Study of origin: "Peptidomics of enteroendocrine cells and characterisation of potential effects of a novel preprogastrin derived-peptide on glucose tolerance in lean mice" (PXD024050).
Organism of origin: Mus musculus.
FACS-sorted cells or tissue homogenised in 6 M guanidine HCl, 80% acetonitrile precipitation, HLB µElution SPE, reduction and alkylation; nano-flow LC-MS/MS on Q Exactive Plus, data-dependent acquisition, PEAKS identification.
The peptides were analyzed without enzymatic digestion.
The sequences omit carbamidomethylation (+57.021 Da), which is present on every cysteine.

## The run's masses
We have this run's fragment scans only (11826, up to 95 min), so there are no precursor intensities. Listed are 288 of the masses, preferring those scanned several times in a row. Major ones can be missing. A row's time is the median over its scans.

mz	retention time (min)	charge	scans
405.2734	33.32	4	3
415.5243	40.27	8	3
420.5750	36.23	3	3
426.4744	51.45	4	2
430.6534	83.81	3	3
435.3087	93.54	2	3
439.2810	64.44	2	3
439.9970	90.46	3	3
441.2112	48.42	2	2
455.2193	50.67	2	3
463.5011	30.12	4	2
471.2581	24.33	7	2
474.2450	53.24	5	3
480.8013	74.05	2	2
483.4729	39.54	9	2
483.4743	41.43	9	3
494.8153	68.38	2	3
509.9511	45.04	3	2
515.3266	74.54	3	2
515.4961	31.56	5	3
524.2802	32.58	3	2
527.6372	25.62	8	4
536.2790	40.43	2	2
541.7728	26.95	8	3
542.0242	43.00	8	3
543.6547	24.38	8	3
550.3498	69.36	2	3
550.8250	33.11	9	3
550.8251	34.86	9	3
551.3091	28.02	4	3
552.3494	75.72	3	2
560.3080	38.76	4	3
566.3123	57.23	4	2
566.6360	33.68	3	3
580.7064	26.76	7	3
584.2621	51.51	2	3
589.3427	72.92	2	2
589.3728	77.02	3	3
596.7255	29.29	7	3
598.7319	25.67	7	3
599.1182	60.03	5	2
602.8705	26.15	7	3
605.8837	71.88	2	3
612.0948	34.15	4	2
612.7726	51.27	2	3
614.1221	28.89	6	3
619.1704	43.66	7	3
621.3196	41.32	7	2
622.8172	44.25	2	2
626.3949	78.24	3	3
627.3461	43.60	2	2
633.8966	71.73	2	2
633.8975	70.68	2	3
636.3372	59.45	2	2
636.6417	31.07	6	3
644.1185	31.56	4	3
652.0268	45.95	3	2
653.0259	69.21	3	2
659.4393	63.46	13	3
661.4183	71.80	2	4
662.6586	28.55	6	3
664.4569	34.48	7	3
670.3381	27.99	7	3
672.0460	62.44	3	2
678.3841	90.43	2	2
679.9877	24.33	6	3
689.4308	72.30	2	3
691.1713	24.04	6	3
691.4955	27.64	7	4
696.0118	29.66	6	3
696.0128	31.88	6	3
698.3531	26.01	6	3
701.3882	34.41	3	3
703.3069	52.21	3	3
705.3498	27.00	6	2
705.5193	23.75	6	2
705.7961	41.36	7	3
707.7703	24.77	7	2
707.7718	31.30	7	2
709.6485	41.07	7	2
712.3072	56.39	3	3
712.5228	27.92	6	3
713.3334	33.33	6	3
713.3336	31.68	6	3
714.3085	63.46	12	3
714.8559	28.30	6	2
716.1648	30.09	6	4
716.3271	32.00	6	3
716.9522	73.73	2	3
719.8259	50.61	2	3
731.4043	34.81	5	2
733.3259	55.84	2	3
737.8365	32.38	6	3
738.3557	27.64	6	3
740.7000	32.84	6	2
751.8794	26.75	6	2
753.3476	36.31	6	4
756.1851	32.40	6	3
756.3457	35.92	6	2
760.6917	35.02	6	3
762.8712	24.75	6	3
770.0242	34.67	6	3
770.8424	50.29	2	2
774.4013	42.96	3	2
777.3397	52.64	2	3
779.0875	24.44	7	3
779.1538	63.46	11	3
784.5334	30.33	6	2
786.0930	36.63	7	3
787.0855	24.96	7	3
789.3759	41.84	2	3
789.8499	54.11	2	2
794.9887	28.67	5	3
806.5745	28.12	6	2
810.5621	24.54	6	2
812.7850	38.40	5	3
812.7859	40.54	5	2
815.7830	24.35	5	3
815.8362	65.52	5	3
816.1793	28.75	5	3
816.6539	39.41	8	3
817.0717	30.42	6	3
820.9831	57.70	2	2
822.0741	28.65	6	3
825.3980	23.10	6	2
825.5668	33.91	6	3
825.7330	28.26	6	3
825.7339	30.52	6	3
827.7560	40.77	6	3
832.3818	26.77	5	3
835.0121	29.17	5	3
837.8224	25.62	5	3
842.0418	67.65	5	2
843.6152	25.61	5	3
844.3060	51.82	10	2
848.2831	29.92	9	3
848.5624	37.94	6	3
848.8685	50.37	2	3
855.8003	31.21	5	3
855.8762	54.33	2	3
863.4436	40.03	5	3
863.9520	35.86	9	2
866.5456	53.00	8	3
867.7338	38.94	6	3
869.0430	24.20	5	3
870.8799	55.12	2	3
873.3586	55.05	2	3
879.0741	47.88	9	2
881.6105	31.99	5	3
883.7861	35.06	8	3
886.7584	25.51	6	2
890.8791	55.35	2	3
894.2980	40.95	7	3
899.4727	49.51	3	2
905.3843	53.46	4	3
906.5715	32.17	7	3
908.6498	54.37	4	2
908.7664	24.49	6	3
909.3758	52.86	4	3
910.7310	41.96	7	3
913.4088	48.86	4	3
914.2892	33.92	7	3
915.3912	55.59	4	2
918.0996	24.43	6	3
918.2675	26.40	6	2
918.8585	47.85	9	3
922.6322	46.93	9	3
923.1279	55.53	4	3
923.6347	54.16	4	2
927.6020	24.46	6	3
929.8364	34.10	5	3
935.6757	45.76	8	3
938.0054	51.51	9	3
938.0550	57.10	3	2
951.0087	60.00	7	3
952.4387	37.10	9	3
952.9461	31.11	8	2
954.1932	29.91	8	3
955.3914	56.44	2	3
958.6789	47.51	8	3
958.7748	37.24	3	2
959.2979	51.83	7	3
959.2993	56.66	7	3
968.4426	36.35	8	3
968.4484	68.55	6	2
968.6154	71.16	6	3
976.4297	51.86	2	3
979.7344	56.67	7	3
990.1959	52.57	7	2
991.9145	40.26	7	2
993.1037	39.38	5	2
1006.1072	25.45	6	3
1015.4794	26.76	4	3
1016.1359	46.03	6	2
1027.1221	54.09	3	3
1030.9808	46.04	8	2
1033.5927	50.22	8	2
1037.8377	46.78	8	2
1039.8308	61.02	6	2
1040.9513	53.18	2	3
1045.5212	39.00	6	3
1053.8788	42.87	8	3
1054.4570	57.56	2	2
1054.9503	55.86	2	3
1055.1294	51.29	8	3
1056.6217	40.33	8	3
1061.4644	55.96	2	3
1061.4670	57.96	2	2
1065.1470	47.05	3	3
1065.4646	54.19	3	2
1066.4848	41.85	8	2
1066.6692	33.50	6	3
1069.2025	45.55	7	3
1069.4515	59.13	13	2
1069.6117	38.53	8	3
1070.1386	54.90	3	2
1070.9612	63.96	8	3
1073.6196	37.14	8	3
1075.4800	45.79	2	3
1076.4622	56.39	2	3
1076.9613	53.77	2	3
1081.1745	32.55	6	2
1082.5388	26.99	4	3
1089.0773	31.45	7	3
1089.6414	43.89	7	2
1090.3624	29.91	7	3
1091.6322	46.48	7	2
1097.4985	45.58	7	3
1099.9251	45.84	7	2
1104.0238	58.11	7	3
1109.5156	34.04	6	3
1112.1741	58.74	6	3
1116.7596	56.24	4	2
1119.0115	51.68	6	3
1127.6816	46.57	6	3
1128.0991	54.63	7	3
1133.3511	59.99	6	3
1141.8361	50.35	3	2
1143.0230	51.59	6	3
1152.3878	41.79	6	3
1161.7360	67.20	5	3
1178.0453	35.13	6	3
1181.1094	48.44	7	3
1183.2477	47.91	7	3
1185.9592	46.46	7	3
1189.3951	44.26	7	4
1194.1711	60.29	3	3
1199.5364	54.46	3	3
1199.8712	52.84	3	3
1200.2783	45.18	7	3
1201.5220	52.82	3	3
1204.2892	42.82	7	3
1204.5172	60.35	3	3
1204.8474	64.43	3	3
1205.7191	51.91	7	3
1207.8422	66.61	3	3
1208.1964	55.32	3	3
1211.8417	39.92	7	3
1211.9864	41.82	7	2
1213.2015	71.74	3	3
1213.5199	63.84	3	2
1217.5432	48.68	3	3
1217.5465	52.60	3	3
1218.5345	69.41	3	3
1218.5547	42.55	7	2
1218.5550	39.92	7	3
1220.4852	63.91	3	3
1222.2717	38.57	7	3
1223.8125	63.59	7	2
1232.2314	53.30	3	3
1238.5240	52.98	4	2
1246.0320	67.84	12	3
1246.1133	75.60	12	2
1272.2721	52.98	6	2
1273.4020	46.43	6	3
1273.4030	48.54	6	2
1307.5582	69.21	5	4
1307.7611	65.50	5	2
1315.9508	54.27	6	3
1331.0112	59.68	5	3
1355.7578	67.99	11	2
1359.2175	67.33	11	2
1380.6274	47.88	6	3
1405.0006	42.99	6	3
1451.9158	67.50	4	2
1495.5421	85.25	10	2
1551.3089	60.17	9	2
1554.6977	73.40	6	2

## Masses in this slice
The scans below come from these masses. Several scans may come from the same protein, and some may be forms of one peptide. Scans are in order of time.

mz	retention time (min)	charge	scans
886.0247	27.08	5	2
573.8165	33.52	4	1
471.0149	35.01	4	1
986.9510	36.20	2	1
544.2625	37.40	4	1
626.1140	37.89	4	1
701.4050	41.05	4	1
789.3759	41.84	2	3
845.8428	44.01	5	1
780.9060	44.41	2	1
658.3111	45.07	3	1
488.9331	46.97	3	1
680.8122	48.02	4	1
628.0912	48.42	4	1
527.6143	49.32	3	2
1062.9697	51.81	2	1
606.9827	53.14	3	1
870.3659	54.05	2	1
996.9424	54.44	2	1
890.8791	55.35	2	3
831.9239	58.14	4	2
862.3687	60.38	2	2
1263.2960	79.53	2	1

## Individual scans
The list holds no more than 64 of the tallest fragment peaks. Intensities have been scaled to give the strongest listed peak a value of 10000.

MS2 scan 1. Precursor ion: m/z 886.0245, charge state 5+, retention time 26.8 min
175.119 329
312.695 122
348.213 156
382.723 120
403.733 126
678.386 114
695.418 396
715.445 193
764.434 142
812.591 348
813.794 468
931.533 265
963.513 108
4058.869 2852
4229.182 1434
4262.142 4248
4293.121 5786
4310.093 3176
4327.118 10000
Matches: no confident match

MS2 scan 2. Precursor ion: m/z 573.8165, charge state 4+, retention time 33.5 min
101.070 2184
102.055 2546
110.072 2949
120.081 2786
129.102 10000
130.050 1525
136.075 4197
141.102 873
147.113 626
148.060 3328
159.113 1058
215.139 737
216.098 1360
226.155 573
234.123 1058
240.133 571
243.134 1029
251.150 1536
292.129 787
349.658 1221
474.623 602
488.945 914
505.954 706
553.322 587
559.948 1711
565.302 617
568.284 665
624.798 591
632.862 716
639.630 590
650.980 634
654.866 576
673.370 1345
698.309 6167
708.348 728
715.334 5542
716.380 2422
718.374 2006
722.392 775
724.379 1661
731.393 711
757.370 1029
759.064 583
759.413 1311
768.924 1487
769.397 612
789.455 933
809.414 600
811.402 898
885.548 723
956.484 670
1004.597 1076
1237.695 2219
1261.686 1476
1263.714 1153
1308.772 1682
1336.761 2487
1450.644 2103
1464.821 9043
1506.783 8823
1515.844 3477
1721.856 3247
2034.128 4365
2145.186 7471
Matches:
1. SVRITLSKHQSVQLPREGQE, 0.90
Fragment annotation: {"101.070": "imm(Q)", "102.055": "imm(E)", "110.072": "imm(H)", "130.050": "y1-H2O+", "148.060": "y1+", "159.113": "a2+", "349.658": "y6-NH3++", "488.945": "b13+++", "568.284": "internal-PREGQ", "698.309": "y6-NH3+", "715.334": "y6+", "789.455": "b14++", "885.548": "b8+", "956.484": "y8+", "1004.597": "b9-H2O+", "1237.695": "b11+", "1308.772": "a12+", "1336.761": "b12+", "1464.821": "b13+", "2145.186": "b19+"}

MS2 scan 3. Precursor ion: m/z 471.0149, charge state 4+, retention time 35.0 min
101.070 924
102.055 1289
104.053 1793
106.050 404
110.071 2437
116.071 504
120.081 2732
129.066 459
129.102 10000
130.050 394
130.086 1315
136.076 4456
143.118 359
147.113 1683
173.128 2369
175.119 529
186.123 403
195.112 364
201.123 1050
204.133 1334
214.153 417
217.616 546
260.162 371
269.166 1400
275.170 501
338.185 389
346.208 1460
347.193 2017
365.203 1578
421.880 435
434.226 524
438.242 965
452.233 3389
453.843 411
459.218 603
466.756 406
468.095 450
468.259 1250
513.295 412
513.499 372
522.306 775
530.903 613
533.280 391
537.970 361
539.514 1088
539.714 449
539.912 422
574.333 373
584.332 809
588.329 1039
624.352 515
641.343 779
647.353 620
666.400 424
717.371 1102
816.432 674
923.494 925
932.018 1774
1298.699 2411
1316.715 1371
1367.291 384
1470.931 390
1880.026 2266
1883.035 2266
Matches:
1. RAHSIQIMKVEEIAAGK, 0.99
Fragment annotation: {"101.070": "imm(Q)", "102.055": "imm(E)", "104.053": "imm(M)", "110.071": "imm(H)", "129.102": "y1-H2O+", "130.086": "y1-NH3+", "147.113": "y1+", "186.123": "y2-H2O+", "204.133": "y2+", "217.616": "b4-H2O++", "275.170": "y3+", "338.185": "b6-H2O++", "346.208": "y4+", "347.193": "b6++", "365.203": "b3+", "434.226": "b4-H2O+", "452.233": "b4+", "466.756": "prec-NH3++++", "588.329": "y6+", "647.353": "b11++", "717.371": "y7+", "816.432": "y8+", "1298.699": "y12-H2O+", "1316.715": "y12+"}

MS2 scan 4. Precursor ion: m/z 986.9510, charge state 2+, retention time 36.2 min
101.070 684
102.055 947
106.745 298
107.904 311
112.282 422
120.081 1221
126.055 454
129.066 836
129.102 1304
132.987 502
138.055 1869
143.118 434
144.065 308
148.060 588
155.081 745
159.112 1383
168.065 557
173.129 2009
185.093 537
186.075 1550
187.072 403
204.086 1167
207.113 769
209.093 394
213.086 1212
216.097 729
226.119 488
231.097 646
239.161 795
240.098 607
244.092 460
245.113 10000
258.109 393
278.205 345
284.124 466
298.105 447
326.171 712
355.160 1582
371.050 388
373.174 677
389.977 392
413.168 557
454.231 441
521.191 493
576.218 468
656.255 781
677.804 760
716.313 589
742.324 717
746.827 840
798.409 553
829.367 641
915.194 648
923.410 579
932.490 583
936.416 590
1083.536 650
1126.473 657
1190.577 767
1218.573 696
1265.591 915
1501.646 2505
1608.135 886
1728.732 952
Matches:
1. DPIQKTDEETNTEVQPE, 0.99
Fragment annotation: {"101.070": "imm(Q)", "102.055": "imm(E)", "148.060": "y1+", "185.093": "a2+", "213.086": "b2+", "245.113": "y2+", "326.171": "b3+", "355.160": "y3-H2O+", "373.174": "y3+", "454.231": "b4+", "677.804": "b12-H2O++", "742.324": "b13-H2O++", "798.409": "b7+", "1501.646": "b13+"}

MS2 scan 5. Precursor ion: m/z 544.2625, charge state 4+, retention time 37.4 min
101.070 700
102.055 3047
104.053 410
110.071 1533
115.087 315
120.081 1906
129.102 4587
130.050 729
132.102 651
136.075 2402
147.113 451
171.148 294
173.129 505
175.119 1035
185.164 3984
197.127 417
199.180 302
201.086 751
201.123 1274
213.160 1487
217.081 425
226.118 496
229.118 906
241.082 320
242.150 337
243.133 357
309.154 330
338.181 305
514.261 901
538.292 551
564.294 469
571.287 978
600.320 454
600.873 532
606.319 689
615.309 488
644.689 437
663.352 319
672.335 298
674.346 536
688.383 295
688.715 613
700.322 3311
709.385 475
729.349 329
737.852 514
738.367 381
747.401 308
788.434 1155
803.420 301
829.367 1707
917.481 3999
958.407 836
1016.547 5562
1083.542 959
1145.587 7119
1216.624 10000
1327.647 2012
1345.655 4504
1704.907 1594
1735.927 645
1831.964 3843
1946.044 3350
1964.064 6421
Matches:
1. LRDEGEEEAEVELAESGRR, 0.98
Fragment annotation: {"102.055": "imm(E)", "175.119": "y1+", "201.086": "internal-EA", "201.123": "internal-EV-CO", "217.081": "internal-ES", "229.118": "internal-EV", "243.133": "internal-EL", "338.181": "y6++", "514.261": "b4+", "564.294": "y10-H2O++", "571.287": "b5+", "700.322": "b6+", "729.349": "y13-NH3++", "737.852": "y13++", "788.434": "y7+", "829.367": "b7+", "917.481": "y8+", "958.407": "b8+", "1016.547": "y9+", "1145.587": "y10+", "1216.624": "y11+", "1327.647": "y12-H2O+", "1345.655": "y12+"}

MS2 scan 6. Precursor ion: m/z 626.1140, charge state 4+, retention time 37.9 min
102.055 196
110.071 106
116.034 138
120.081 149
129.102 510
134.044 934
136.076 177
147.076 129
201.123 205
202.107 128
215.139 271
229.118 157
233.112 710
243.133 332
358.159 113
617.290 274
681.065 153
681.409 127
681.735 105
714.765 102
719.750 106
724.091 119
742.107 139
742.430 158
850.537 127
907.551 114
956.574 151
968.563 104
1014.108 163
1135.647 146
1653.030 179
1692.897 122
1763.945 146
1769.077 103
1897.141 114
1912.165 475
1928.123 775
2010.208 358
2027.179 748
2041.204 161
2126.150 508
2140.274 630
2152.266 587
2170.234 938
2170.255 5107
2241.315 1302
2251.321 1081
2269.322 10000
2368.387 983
Matches:
1. LEMKDIKKTRKIKTVVEEVVD, 0.90
Fragment annotation: {"102.055": "imm(E)", "116.034": "y1-H2O+", "134.044": "y1+", "201.123": "internal-TV", "215.139": "a2+", "229.118": "internal-DI", "233.112": "y2+", "243.133": "b2+", "358.159": "internal-VEE", "617.290": "b5+", "724.091": "b18+++", "968.563": "b8-H2O+", "1912.165": "b16+", "2041.204": "b17+", "2152.266": "b18-H2O+", "2170.255": "b18+", "2241.315": "a19+", "2251.321": "b19-H2O+", "2269.322": "b19+", "2368.387": "b20+"}

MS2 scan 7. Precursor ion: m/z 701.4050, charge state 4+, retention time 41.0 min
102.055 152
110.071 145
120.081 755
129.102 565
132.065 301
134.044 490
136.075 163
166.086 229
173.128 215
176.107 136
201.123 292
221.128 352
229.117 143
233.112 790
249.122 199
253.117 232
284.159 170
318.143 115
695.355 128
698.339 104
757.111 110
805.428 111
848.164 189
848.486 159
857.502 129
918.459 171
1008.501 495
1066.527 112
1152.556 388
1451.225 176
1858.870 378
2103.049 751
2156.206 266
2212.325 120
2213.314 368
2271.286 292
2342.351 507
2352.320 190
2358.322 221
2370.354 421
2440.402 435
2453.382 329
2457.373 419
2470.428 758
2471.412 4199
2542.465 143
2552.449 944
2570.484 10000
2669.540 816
Compared with scan 6, the neutral mass is about 301.16 Da heavier. Shared peaks include scan 6's y1+ and y2+. Moved by the same mass: scan 6's b5+ to 918.459 (b8+ here), b16+ to 2213.314 (b19+ here), b17+ to 2342.351 (b20+ here), b18+ to 2471.412 (b21+ here), b19+ to 2570.484 (b22+ here).
Matches:
1. LSTLEMKDIKKTRKIKTVVEEVVD, 0.90
Fragment annotation: {"102.055": "imm(E)", "134.044": "y1+", "173.128": "a2+", "201.123": "b2+", "229.117": "internal-DI", "233.112": "y2+", "284.159": "b3-H2O+", "857.502": "b22+++", "918.459": "b8+", "2213.314": "b19+", "2342.351": "b20+", "2370.354": "y20-H2O+", "2453.382": "b21-H2O+", "2471.412": "b21+", "2552.449": "b22-H2O+", "2570.484": "b22+", "2669.540": "b23+"}

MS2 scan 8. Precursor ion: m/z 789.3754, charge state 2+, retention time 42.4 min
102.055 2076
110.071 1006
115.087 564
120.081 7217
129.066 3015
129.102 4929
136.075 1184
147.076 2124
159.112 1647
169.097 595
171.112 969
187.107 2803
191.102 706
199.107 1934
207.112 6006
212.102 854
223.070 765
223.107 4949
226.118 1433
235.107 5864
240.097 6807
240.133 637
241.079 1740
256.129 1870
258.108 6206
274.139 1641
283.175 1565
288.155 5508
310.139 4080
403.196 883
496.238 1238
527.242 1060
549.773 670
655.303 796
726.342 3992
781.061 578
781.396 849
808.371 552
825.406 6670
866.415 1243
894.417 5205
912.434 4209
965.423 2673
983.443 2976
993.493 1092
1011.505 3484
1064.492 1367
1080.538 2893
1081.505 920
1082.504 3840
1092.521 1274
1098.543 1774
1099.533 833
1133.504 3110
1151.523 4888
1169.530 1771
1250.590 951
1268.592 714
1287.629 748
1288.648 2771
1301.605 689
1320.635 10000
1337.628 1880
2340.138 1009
Matches:
1. EQPGKEDQAVSVSFG, 0.90
Fragment annotation: {"102.055": "a1+", "120.081": "imm(F)", "159.112": "internal-VS-CO", "169.097": "internal-VS-H2O", "171.112": "internal-AV", "187.107": "internal-VS", "207.112": "internal-SF-CO", "223.107": "y2+", "226.118": "internal-QP", "235.107": "internal-SF", "240.097": "b2-H2O+", "241.079": "b2-NH3+", "256.129": "internal-SVS-H2O", "258.108": "b2+", "274.139": "internal-SVS", "283.175": "internal-PGK", "310.139": "y3+", "496.238": "y5+", "527.242": "internal-PGKED", "655.303": "internal-PGKEDQ", "965.423": "b9-H2O+", "983.443": "b9+", "1064.492": "b10-H2O+", "1082.504": "b10+", "1151.523": "b11-H2O+", "1169.530": "b11+", "1250.590": "b12-H2O+", "1268.592": "b12+", "1320.635": "y13+", "1337.628": "b13-H2O+"}

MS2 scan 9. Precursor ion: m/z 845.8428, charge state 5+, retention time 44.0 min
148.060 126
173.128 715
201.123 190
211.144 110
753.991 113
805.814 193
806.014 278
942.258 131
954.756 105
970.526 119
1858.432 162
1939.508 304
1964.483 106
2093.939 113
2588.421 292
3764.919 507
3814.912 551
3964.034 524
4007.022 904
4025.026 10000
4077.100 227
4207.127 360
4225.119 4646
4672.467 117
Matches: not identified

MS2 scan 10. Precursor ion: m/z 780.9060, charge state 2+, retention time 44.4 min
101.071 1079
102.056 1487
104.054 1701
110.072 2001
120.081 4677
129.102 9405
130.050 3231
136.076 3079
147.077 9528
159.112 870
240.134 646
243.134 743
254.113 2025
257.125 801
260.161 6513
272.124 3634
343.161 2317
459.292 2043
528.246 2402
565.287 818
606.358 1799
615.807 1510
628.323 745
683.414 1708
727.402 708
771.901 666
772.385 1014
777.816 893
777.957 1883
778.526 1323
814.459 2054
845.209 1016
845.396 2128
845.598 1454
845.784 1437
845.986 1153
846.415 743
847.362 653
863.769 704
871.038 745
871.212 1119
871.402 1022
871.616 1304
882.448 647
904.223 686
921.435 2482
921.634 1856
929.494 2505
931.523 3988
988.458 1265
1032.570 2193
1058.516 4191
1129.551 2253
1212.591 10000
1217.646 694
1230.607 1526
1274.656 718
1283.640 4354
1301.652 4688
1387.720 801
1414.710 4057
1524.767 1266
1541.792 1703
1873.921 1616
Matches:
1. LVRSQVMDEATALQ, 0.99
Fragment annotation: {"101.071": "imm(Q)", "102.056": "imm(E)", "104.054": "imm(M)", "130.050": "y1-NH3+", "147.077": "y1+", "243.134": "y2-NH3+", "260.161": "y2+", "565.287": "b10++", "615.807": "b11++", "683.414": "b6+", "771.901": "prec-H2O++", "772.385": "prec-NH3++", "814.459": "b7+", "929.494": "b8+", "1058.516": "b9+", "1129.551": "b10+", "1212.591": "b11-H2O+", "1230.607": "b11+", "1283.640": "b12-H2O+", "1301.652": "b12+", "1414.710": "b13+"}

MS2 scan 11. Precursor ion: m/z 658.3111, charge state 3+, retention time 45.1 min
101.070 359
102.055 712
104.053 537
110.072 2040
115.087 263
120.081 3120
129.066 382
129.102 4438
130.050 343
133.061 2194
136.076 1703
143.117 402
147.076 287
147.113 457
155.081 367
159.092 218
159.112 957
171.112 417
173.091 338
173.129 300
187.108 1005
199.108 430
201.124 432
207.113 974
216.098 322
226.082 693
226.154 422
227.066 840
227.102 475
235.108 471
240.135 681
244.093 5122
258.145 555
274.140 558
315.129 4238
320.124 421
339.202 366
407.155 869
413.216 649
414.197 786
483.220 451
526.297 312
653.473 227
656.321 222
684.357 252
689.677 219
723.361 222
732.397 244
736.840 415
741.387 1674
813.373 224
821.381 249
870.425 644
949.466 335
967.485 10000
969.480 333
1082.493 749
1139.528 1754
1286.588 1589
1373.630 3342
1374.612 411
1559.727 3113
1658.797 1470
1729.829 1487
Matches:
1. DQAVSVSFGDPEGSALHEK, 0.99
Fragment annotation: {"101.070": "imm(Q)", "102.055": "imm(E)", "110.072": "imm(H)", "120.081": "imm(F)", "129.102": "y1-H2O+", "143.117": "internal-AV-CO", "147.113": "y1+", "159.112": "internal-VS-CO", "171.112": "internal-AV", "187.108": "internal-VS", "199.108": "internal-PE-CO", "207.113": "y3++", "216.098": "a2+", "226.082": "b2-H2O+", "227.066": "b2-NH3+", "227.102": "internal-PE", "235.108": "internal-SF", "244.093": "b2+", "258.145": "y2-H2O+", "274.140": "internal-SVS", "315.129": "b3+", "320.124": "internal-FGD", "407.155": "internal-SFGD", "413.216": "y3+", "414.197": "b4+", "483.220": "b5-H2O+", "526.297": "y4+", "684.357": "y6+", "741.387": "y7+", "821.381": "y16-NH3++", "870.425": "y8+", "949.466": "y9-H2O+", "967.485": "y9+", "1082.493": "y10+", "1139.528": "y11+", "1286.588": "y12+", "1373.630": "y13+", "1559.727": "y15+", "1658.797": "y16+", "1729.829": "y17+"}

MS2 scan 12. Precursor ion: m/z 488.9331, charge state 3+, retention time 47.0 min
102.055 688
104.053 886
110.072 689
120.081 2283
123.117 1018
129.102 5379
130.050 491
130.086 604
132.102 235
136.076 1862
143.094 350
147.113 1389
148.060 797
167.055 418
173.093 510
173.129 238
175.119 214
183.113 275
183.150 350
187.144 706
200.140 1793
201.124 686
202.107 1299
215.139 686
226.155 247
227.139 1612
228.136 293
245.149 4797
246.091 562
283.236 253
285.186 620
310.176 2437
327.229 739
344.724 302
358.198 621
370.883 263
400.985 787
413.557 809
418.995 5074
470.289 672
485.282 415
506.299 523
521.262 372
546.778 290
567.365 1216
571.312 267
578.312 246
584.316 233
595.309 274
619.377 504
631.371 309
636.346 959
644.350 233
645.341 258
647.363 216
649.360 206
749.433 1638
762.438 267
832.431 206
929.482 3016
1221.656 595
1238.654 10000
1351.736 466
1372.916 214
Matches:
1. (ac)-ALPFRKDLGDYK, 0.99
Fragment annotation: {"120.081": "imm(F)", "129.102": "y1-H2O+", "130.086": "y1-NH3+", "136.076": "imm(Y)", "147.113": "y1+", "227.139": "b2+", "310.176": "y2+", "413.557": "y10+++", "578.312": "b10++", "595.309": "y5+", "644.350": "internal-PFRKD", "1238.654": "y10+", "1351.736": "y11+"}

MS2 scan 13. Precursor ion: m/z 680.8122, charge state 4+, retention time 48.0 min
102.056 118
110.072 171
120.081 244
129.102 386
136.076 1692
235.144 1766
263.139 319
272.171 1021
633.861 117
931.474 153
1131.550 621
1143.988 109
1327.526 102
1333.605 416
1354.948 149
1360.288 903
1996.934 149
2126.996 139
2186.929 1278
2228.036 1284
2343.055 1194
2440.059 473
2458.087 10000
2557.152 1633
Matches:
1. YVDDTEFVRFDSDAENPRYEPR, 0.90
Fragment annotation: {"102.056": "imm(E)", "120.081": "imm(F)", "136.076": "imm(Y)", "235.144": "a2+", "263.139": "b2+", "272.171": "y2+", "931.474": "y7+", "1131.550": "y9+", "1333.605": "y11+", "2126.996": "y17+", "2228.036": "y18+", "2343.055": "y19+", "2440.059": "y20-H2O+", "2458.087": "y20+", "2557.152": "y21+"}

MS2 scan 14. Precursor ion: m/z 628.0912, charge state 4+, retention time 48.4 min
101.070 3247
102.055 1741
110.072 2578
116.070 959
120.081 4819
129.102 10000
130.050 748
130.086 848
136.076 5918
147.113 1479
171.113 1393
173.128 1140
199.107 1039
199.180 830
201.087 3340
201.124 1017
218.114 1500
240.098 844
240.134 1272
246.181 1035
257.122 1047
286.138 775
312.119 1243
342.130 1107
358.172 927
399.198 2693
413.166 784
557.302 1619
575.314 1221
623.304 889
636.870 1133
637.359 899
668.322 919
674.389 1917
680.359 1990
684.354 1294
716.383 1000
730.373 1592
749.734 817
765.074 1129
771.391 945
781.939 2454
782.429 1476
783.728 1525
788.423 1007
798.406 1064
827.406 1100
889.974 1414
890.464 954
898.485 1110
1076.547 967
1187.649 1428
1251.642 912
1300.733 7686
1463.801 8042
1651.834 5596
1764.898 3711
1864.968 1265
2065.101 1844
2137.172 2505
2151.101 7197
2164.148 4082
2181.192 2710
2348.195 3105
Matches:
1. NKDIRKFLDGIYVSEKGTVQQA, 0.90
Fragment annotation: {"101.070": "imm(Q)", "102.055": "imm(E)", "120.081": "imm(F)", "136.076": "imm(Y)", "201.087": "y2-NH3+", "218.114": "y2+", "286.138": "internal-LDG", "358.172": "b3+", "557.302": "b9-NH3++", "680.359": "y18+++", "781.939": "b13++", "889.974": "b15++", "1187.649": "b10+", "1300.733": "b11+", "1463.801": "b12+", "1864.968": "y17-H2O+", "2065.101": "b18+", "2164.148": "b19+"}

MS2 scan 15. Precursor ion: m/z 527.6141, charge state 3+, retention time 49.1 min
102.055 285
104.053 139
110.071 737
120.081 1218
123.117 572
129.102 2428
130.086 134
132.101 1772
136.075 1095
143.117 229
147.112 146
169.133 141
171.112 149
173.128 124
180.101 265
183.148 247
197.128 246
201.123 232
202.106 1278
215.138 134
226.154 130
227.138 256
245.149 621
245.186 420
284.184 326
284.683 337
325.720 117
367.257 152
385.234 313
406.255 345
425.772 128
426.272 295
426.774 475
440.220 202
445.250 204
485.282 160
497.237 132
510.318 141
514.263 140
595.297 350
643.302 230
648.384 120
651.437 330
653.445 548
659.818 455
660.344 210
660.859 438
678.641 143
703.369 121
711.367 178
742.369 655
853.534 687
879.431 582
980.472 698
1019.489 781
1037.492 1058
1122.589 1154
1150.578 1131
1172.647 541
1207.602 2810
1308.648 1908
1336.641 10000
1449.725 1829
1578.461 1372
Matches:
1. LRDEEVHTGLGELL, 0.99
Fragment annotation: {"102.055": "imm(E)", "110.071": "imm(H)", "132.101": "y1+", "143.117": "internal-GL-CO", "171.112": "internal-GL", "245.186": "y2+", "440.220": "b7++", "497.237": "b4-NH3+", "514.263": "b4+", "595.297": "b11-H2O++", "643.302": "b5+", "659.818": "b12-H2O++", "742.369": "b6+", "879.431": "b7+", "980.472": "b8+", "1019.489": "b9-H2O+", "1037.492": "b9+", "1122.589": "a10+", "1150.578": "b10+", "1207.602": "b11+", "1308.648": "a12+", "1336.641": "b12+", "1449.725": "b13+"}

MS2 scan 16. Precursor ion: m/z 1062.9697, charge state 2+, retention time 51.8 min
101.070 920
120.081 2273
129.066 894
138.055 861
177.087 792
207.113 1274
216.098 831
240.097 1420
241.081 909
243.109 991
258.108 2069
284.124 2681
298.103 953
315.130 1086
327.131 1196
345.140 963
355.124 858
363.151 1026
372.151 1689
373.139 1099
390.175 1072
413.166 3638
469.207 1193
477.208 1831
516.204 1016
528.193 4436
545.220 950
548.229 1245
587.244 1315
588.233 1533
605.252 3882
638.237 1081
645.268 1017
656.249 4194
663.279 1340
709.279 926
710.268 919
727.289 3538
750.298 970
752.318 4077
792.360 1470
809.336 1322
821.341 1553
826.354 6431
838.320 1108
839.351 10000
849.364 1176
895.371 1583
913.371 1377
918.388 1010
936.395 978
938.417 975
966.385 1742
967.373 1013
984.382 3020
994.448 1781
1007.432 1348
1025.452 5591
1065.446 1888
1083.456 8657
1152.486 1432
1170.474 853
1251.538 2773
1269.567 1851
Matches: no peptide assigned

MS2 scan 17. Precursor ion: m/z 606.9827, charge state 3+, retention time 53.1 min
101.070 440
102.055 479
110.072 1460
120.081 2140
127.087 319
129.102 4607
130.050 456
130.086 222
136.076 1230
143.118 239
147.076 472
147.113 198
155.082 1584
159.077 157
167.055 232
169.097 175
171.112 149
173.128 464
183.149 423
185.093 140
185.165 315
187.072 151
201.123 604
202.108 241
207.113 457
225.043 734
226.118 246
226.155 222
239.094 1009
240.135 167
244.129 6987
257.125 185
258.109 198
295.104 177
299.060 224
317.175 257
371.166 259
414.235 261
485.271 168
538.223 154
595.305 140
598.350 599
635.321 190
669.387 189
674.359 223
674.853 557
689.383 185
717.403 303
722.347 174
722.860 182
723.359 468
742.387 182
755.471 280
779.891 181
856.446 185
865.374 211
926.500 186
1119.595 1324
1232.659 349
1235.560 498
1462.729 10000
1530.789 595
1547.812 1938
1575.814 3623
Matches:
1. KVADALANAAGHLDDLPGA, 0.99
Fragment annotation: {"110.072": "imm(H)", "127.087": "internal-PG-CO", "143.118": "internal-VA-CO", "147.076": "y2+", "155.082": "internal-PG", "159.077": "internal-AD-CO", "171.112": "internal-VA", "187.072": "internal-AD", "226.118": "y3-H2O+", "244.129": "y3+", "257.125": "internal-ANA", "258.109": "internal-ADA", "414.235": "b4+", "485.271": "b5+", "598.350": "b6+", "669.387": "b7+", "674.359": "b14++", "722.860": "b15-H2O++", "723.359": "b15-NH3++", "779.891": "b16-NH3++", "856.446": "b18-H2O++", "1119.595": "b12+", "1232.659": "b13+", "1462.729": "b15+", "1547.812": "a16+", "1575.814": "b16+"}

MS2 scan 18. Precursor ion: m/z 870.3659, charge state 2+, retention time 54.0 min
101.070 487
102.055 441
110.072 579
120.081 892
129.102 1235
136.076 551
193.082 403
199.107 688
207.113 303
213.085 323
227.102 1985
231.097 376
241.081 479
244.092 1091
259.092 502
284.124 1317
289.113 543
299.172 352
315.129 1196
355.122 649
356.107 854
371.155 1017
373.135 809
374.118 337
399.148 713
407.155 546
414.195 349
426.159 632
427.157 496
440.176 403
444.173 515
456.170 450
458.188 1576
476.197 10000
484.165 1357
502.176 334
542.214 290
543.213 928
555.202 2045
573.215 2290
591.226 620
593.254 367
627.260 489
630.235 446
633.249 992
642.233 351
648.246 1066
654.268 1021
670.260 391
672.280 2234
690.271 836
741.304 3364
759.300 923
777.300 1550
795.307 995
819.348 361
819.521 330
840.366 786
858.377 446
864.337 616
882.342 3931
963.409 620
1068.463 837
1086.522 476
Matches:
1. EEDQAVSVSFGDPEGSS, 0.99
Fragment annotation: {"101.070": "imm(Q)", "102.055": "a1+", "120.081": "imm(F)", "193.082": "y2+", "199.107": "internal-PE-CO", "213.085": "internal-DP", "227.102": "internal-PE", "231.097": "a2+", "241.081": "b2-H2O+", "244.092": "internal-DQ", "259.092": "b2+", "284.124": "internal-PEG", "299.172": "internal-QAV", "315.129": "internal-DQA", "355.122": "internal-EDQ-H2O", "356.107": "b3-H2O+", "371.155": "internal-PEGS", "373.135": "internal-EDQ", "374.118": "b3+", "399.148": "internal-GDPE", "407.155": "internal-SFGD", "414.195": "internal-DQAV", "444.173": "internal-EDQA", "458.188": "y5-H2O+", "476.197": "y5+", "484.165": "b4-H2O+", "502.176": "b4+", "555.202": "b5-H2O+", "573.215": "b5+", "591.226": "y6+", "630.235": "y7-H2O+", "648.246": "y7+", "654.268": "b6-H2O+", "672.280": "b6+", "741.304": "b7-H2O+", "777.300": "y8-H2O+", "795.307": "y8+", "840.366": "b8-H2O+", "858.377": "b8+", "864.337": "y9-H2O+", "882.342": "y9+", "963.409": "y10-H2O+", "1068.463": "y11+"}

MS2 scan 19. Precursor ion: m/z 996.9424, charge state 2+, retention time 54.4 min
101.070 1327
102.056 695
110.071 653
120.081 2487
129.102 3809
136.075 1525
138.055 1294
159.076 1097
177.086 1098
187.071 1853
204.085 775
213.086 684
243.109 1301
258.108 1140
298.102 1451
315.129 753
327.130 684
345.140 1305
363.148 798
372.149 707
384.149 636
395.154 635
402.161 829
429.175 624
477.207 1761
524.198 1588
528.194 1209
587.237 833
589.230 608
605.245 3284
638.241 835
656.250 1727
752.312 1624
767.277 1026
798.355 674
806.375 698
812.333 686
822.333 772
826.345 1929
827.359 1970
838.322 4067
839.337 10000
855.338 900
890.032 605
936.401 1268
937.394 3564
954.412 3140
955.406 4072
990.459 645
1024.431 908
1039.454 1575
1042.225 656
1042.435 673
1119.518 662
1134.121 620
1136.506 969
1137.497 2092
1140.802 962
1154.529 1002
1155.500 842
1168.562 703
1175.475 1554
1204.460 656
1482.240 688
Matches:
1. QPGEEDQAVSISFGGQEGSA, 0.90
Fragment annotation: {"101.070": "a1+", "102.056": "imm(E)", "120.081": "imm(F)", "159.076": "y2-H2O+", "177.086": "y2+", "187.071": "internal-GE", "243.109": "internal-GGQ", "258.108": "internal-QE", "315.129": "internal-DQA", "345.140": "y4-H2O+", "363.148": "y4+", "372.149": "internal-GGQE", "395.154": "b4-NH3+", "402.161": "internal-QEGS", "524.198": "b5-NH3+", "587.237": "y7-H2O+", "605.245": "y7+", "638.241": "b6-H2O+", "656.250": "b6+", "752.312": "y8+", "767.277": "b7-NH3+", "822.333": "y9-NH3+", "838.322": "b8-NH3+", "839.337": "y9+", "855.338": "b8+", "936.401": "b9-H2O+", "937.394": "b9-NH3+", "954.412": "b9+", "1024.431": "b10-NH3+", "1039.454": "y11+", "1136.506": "b11-H2O+", "1137.497": "b11-NH3+", "1154.529": "b11+"}

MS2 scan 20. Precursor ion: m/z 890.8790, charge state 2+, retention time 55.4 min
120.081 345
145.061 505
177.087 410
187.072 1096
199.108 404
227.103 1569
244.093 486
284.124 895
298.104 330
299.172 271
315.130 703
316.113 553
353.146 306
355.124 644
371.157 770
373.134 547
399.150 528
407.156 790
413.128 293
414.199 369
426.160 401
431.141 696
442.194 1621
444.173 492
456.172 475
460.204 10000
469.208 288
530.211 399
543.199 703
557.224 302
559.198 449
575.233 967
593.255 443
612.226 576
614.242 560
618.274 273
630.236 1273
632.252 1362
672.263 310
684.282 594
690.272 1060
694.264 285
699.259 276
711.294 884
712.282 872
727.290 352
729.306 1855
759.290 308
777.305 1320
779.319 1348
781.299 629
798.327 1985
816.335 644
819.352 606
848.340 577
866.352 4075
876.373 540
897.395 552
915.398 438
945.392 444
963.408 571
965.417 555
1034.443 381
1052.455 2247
Matches:
1. GEEDQAVSVSFGDPEGAS, 0.60
2. GEEDQAVSVSFGDPEGSA, 0.30
Different peptides fit this precursor.
Fragment annotation (top candidate): {"120.081": "imm(F)", "177.087": "y2+", "187.072": "b2+", "199.108": "internal-PE-CO", "227.103": "internal-PE", "244.093": "internal-DQ", "284.124": "internal-PEG", "298.104": "b3-H2O+", "299.172": "internal-QAV", "315.130": "internal-DQA", "316.113": "b3+", "355.124": "internal-EDQ-H2O", "373.134": "internal-EDQ", "399.150": "internal-GDPE", "407.156": "internal-SFGD", "413.128": "b4-H2O+", "414.199": "internal-DQAV", "431.141": "b4+", "442.194": "y5-H2O+", "444.173": "internal-EDQA", "460.204": "y5+", "557.224": "y6-H2O+", "559.198": "b5+", "575.233": "y6+", "612.226": "b6-H2O+", "614.242": "y7-H2O+", "630.236": "b6+", "632.252": "y7+", "711.294": "b7-H2O+", "712.282": "b7-NH3+", "729.306": "b7+", "779.319": "y8+", "798.327": "b8-H2O+", "816.335": "b8+", "848.340": "y9-H2O+", "866.352": "y9+", "897.395": "b9-H2O+", "915.398": "b9+", "965.417": "y10+", "1034.443": "y11-H2O+", "1052.455": "y11+"}

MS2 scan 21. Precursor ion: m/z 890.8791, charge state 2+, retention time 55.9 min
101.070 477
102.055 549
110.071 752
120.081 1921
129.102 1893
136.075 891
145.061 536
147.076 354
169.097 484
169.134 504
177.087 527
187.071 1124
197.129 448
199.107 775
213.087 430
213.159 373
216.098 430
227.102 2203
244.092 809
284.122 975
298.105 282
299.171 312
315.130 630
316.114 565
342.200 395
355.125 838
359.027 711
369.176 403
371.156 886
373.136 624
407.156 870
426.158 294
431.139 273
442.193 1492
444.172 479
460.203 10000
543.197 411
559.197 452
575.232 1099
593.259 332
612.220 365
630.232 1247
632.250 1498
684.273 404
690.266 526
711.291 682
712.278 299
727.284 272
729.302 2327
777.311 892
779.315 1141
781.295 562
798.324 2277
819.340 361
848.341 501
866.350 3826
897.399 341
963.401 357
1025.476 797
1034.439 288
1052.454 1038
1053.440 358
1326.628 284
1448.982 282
Matches:
1. GEEDQAVSVSFGDPEGAS, 0.55
2. GEEDQAVSVSFGDPEGSA, 0.35
Different peptides fit this precursor.
Fragment annotation (top candidate): {"101.070": "imm(Q)", "102.055": "imm(E)", "120.081": "imm(F)", "177.087": "y2+", "187.071": "b2+", "199.107": "internal-PE-CO", "213.087": "internal-DP", "216.098": "y3-H2O+", "227.102": "internal-PE", "244.092": "internal-DQ", "284.122": "internal-PEG", "298.105": "b3-H2O+", "299.171": "internal-QAV", "315.130": "internal-DQA", "316.114": "b3+", "355.125": "internal-EDQ-H2O", "373.136": "internal-EDQ", "407.156": "internal-SFGD", "431.139": "b4+", "442.193": "y5-H2O+", "444.172": "internal-EDQA", "460.203": "y5+", "559.197": "b5+", "575.232": "y6+", "612.220": "b6-H2O+", "630.232": "b6+", "632.250": "y7+", "711.291": "b7-H2O+", "712.278": "b7-NH3+", "729.302": "b7+", "779.315": "y8+", "798.324": "b8-H2O+", "848.341": "y9-H2O+", "866.350": "y9+", "897.399": "b9-H2O+", "1034.439": "y11-H2O+", "1052.454": "y11+"}

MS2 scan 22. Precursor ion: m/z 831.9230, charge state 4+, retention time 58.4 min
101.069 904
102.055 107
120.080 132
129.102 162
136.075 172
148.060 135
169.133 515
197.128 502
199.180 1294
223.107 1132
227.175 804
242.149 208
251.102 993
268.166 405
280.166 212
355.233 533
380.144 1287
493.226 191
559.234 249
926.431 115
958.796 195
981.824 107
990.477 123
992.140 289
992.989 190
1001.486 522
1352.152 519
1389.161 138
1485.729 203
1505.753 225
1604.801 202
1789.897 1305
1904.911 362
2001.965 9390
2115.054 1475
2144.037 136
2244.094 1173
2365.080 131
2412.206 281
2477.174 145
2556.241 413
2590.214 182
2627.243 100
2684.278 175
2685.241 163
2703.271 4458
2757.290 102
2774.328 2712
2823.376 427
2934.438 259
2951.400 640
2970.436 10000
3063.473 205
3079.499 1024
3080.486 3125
Matches: no peptide assigned

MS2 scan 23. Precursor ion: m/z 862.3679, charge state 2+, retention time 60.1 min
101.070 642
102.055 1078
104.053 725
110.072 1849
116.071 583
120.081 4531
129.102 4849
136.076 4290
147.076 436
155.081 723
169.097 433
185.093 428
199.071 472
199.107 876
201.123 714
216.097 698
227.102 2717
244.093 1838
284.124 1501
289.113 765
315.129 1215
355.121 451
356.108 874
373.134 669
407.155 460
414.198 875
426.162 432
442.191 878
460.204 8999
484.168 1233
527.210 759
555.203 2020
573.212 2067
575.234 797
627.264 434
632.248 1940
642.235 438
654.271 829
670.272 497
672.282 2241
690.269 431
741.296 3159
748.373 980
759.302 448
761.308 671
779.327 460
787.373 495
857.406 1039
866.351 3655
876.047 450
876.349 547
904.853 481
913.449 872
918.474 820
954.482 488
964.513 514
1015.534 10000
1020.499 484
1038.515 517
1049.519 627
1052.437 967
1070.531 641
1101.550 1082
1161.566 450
Matches:
1. EEDQAVSVSFGDPEGAS, 0.50
2. EEDQAVSVSFGDPEGSA, 0.35
Different peptides fit this precursor.
Fragment annotation (top candidate): {"101.070": "imm(Q)", "102.055": "a1+", "120.081": "imm(F)", "199.107": "internal-PE-CO", "216.097": "y3-H2O+", "227.102": "internal-PE", "244.093": "internal-DQ", "284.124": "internal-PEG", "315.129": "internal-DQA", "355.121": "internal-EDQ-H2O", "356.108": "b3-H2O+", "373.134": "internal-EDQ", "407.155": "internal-SFGD", "414.198": "internal-DQAV", "442.191": "y5-H2O+", "460.204": "y5+", "484.168": "b4-H2O+", "555.203": "b5-H2O+", "573.212": "b5+", "575.234": "y6+", "632.248": "y7+", "654.271": "b6-H2O+", "672.282": "b6+", "741.296": "b7-H2O+", "759.302": "b7+", "761.308": "y8-H2O+", "779.327": "y8+", "866.351": "y9+", "1052.437": "y11+"}

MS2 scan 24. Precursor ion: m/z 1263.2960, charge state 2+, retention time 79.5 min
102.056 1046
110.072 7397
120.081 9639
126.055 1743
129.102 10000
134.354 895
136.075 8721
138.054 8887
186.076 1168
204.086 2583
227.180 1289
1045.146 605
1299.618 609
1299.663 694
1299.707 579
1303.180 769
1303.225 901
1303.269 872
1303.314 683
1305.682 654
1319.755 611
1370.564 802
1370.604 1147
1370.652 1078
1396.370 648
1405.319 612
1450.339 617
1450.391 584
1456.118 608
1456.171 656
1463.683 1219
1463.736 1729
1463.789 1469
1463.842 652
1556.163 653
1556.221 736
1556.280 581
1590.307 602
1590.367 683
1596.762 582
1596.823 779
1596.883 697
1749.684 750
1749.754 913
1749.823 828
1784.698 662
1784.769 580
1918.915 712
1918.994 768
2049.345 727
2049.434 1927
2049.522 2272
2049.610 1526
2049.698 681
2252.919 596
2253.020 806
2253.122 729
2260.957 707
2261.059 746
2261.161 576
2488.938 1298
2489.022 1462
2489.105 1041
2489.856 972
Matches: unknown

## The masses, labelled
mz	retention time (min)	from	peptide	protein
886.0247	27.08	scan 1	unassigned	-
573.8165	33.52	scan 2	SVRITLSKHQSVQLPREGQE	Ptbp1
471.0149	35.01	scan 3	RAHSIQIMKVEEIAAGK	Rpl18a
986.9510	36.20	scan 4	DPIQKTDEETNTEVQPE	Defa40
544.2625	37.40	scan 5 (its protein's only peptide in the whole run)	LRDEGEEEAEVELAESGRR	Myh14 (rests on one peptide)
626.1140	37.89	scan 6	LEMKDIKKTRKIKTVVEEVVD	Krt20 (or a close relative)
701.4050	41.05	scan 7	LSTLEMKDIKKTRKIKTVVEEVVD	Krt20 (or a close relative)
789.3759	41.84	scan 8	EQPGKEDQAVSVSFG	-
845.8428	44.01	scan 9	unassigned	-
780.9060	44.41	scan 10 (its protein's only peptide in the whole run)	LVRSQVMDEATALQ	Plec (rests on one peptide)
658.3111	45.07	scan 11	DQAVSVSFGDPEGSALHEK	Defa20
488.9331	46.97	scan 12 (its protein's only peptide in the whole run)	(ac)-ALPFRKDLGDYK	Tmod3 (rests on one peptide)
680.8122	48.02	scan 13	YVDDTEFVRFDSDAENPRYEPR	H2-K1
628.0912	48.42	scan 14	NKDIRKFLDGIYVSEKGTVQQA	Rpl9
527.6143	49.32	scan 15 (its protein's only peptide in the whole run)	LRDEEVHTGLGELL	Serpinh1 (rests on one peptide)
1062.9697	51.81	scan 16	unassigned	-
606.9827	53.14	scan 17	KVADALANAAGHLDDLPGA	Hba-a1
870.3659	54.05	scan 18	EEDQAVSVSFGDPEGSS	Defa9
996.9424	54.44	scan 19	QPGEEDQAVSISFGGQEGSA	Defa4 (or a close relative)
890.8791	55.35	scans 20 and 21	GEEDQAVSVSFGDPEGAS (uncertain)	-
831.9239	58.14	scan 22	unassigned	-
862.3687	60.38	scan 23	EEDQAVSVSFGDPEGAS (uncertain)	Defa24, if the peptide is right
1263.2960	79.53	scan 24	unassigned	-

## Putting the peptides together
- Scans 6 and 7: 2 peptides of Keratin, type I cytoskeletal 20 (Krt20, Q9D312). These scans cover residues 393-416 of its 431 residues.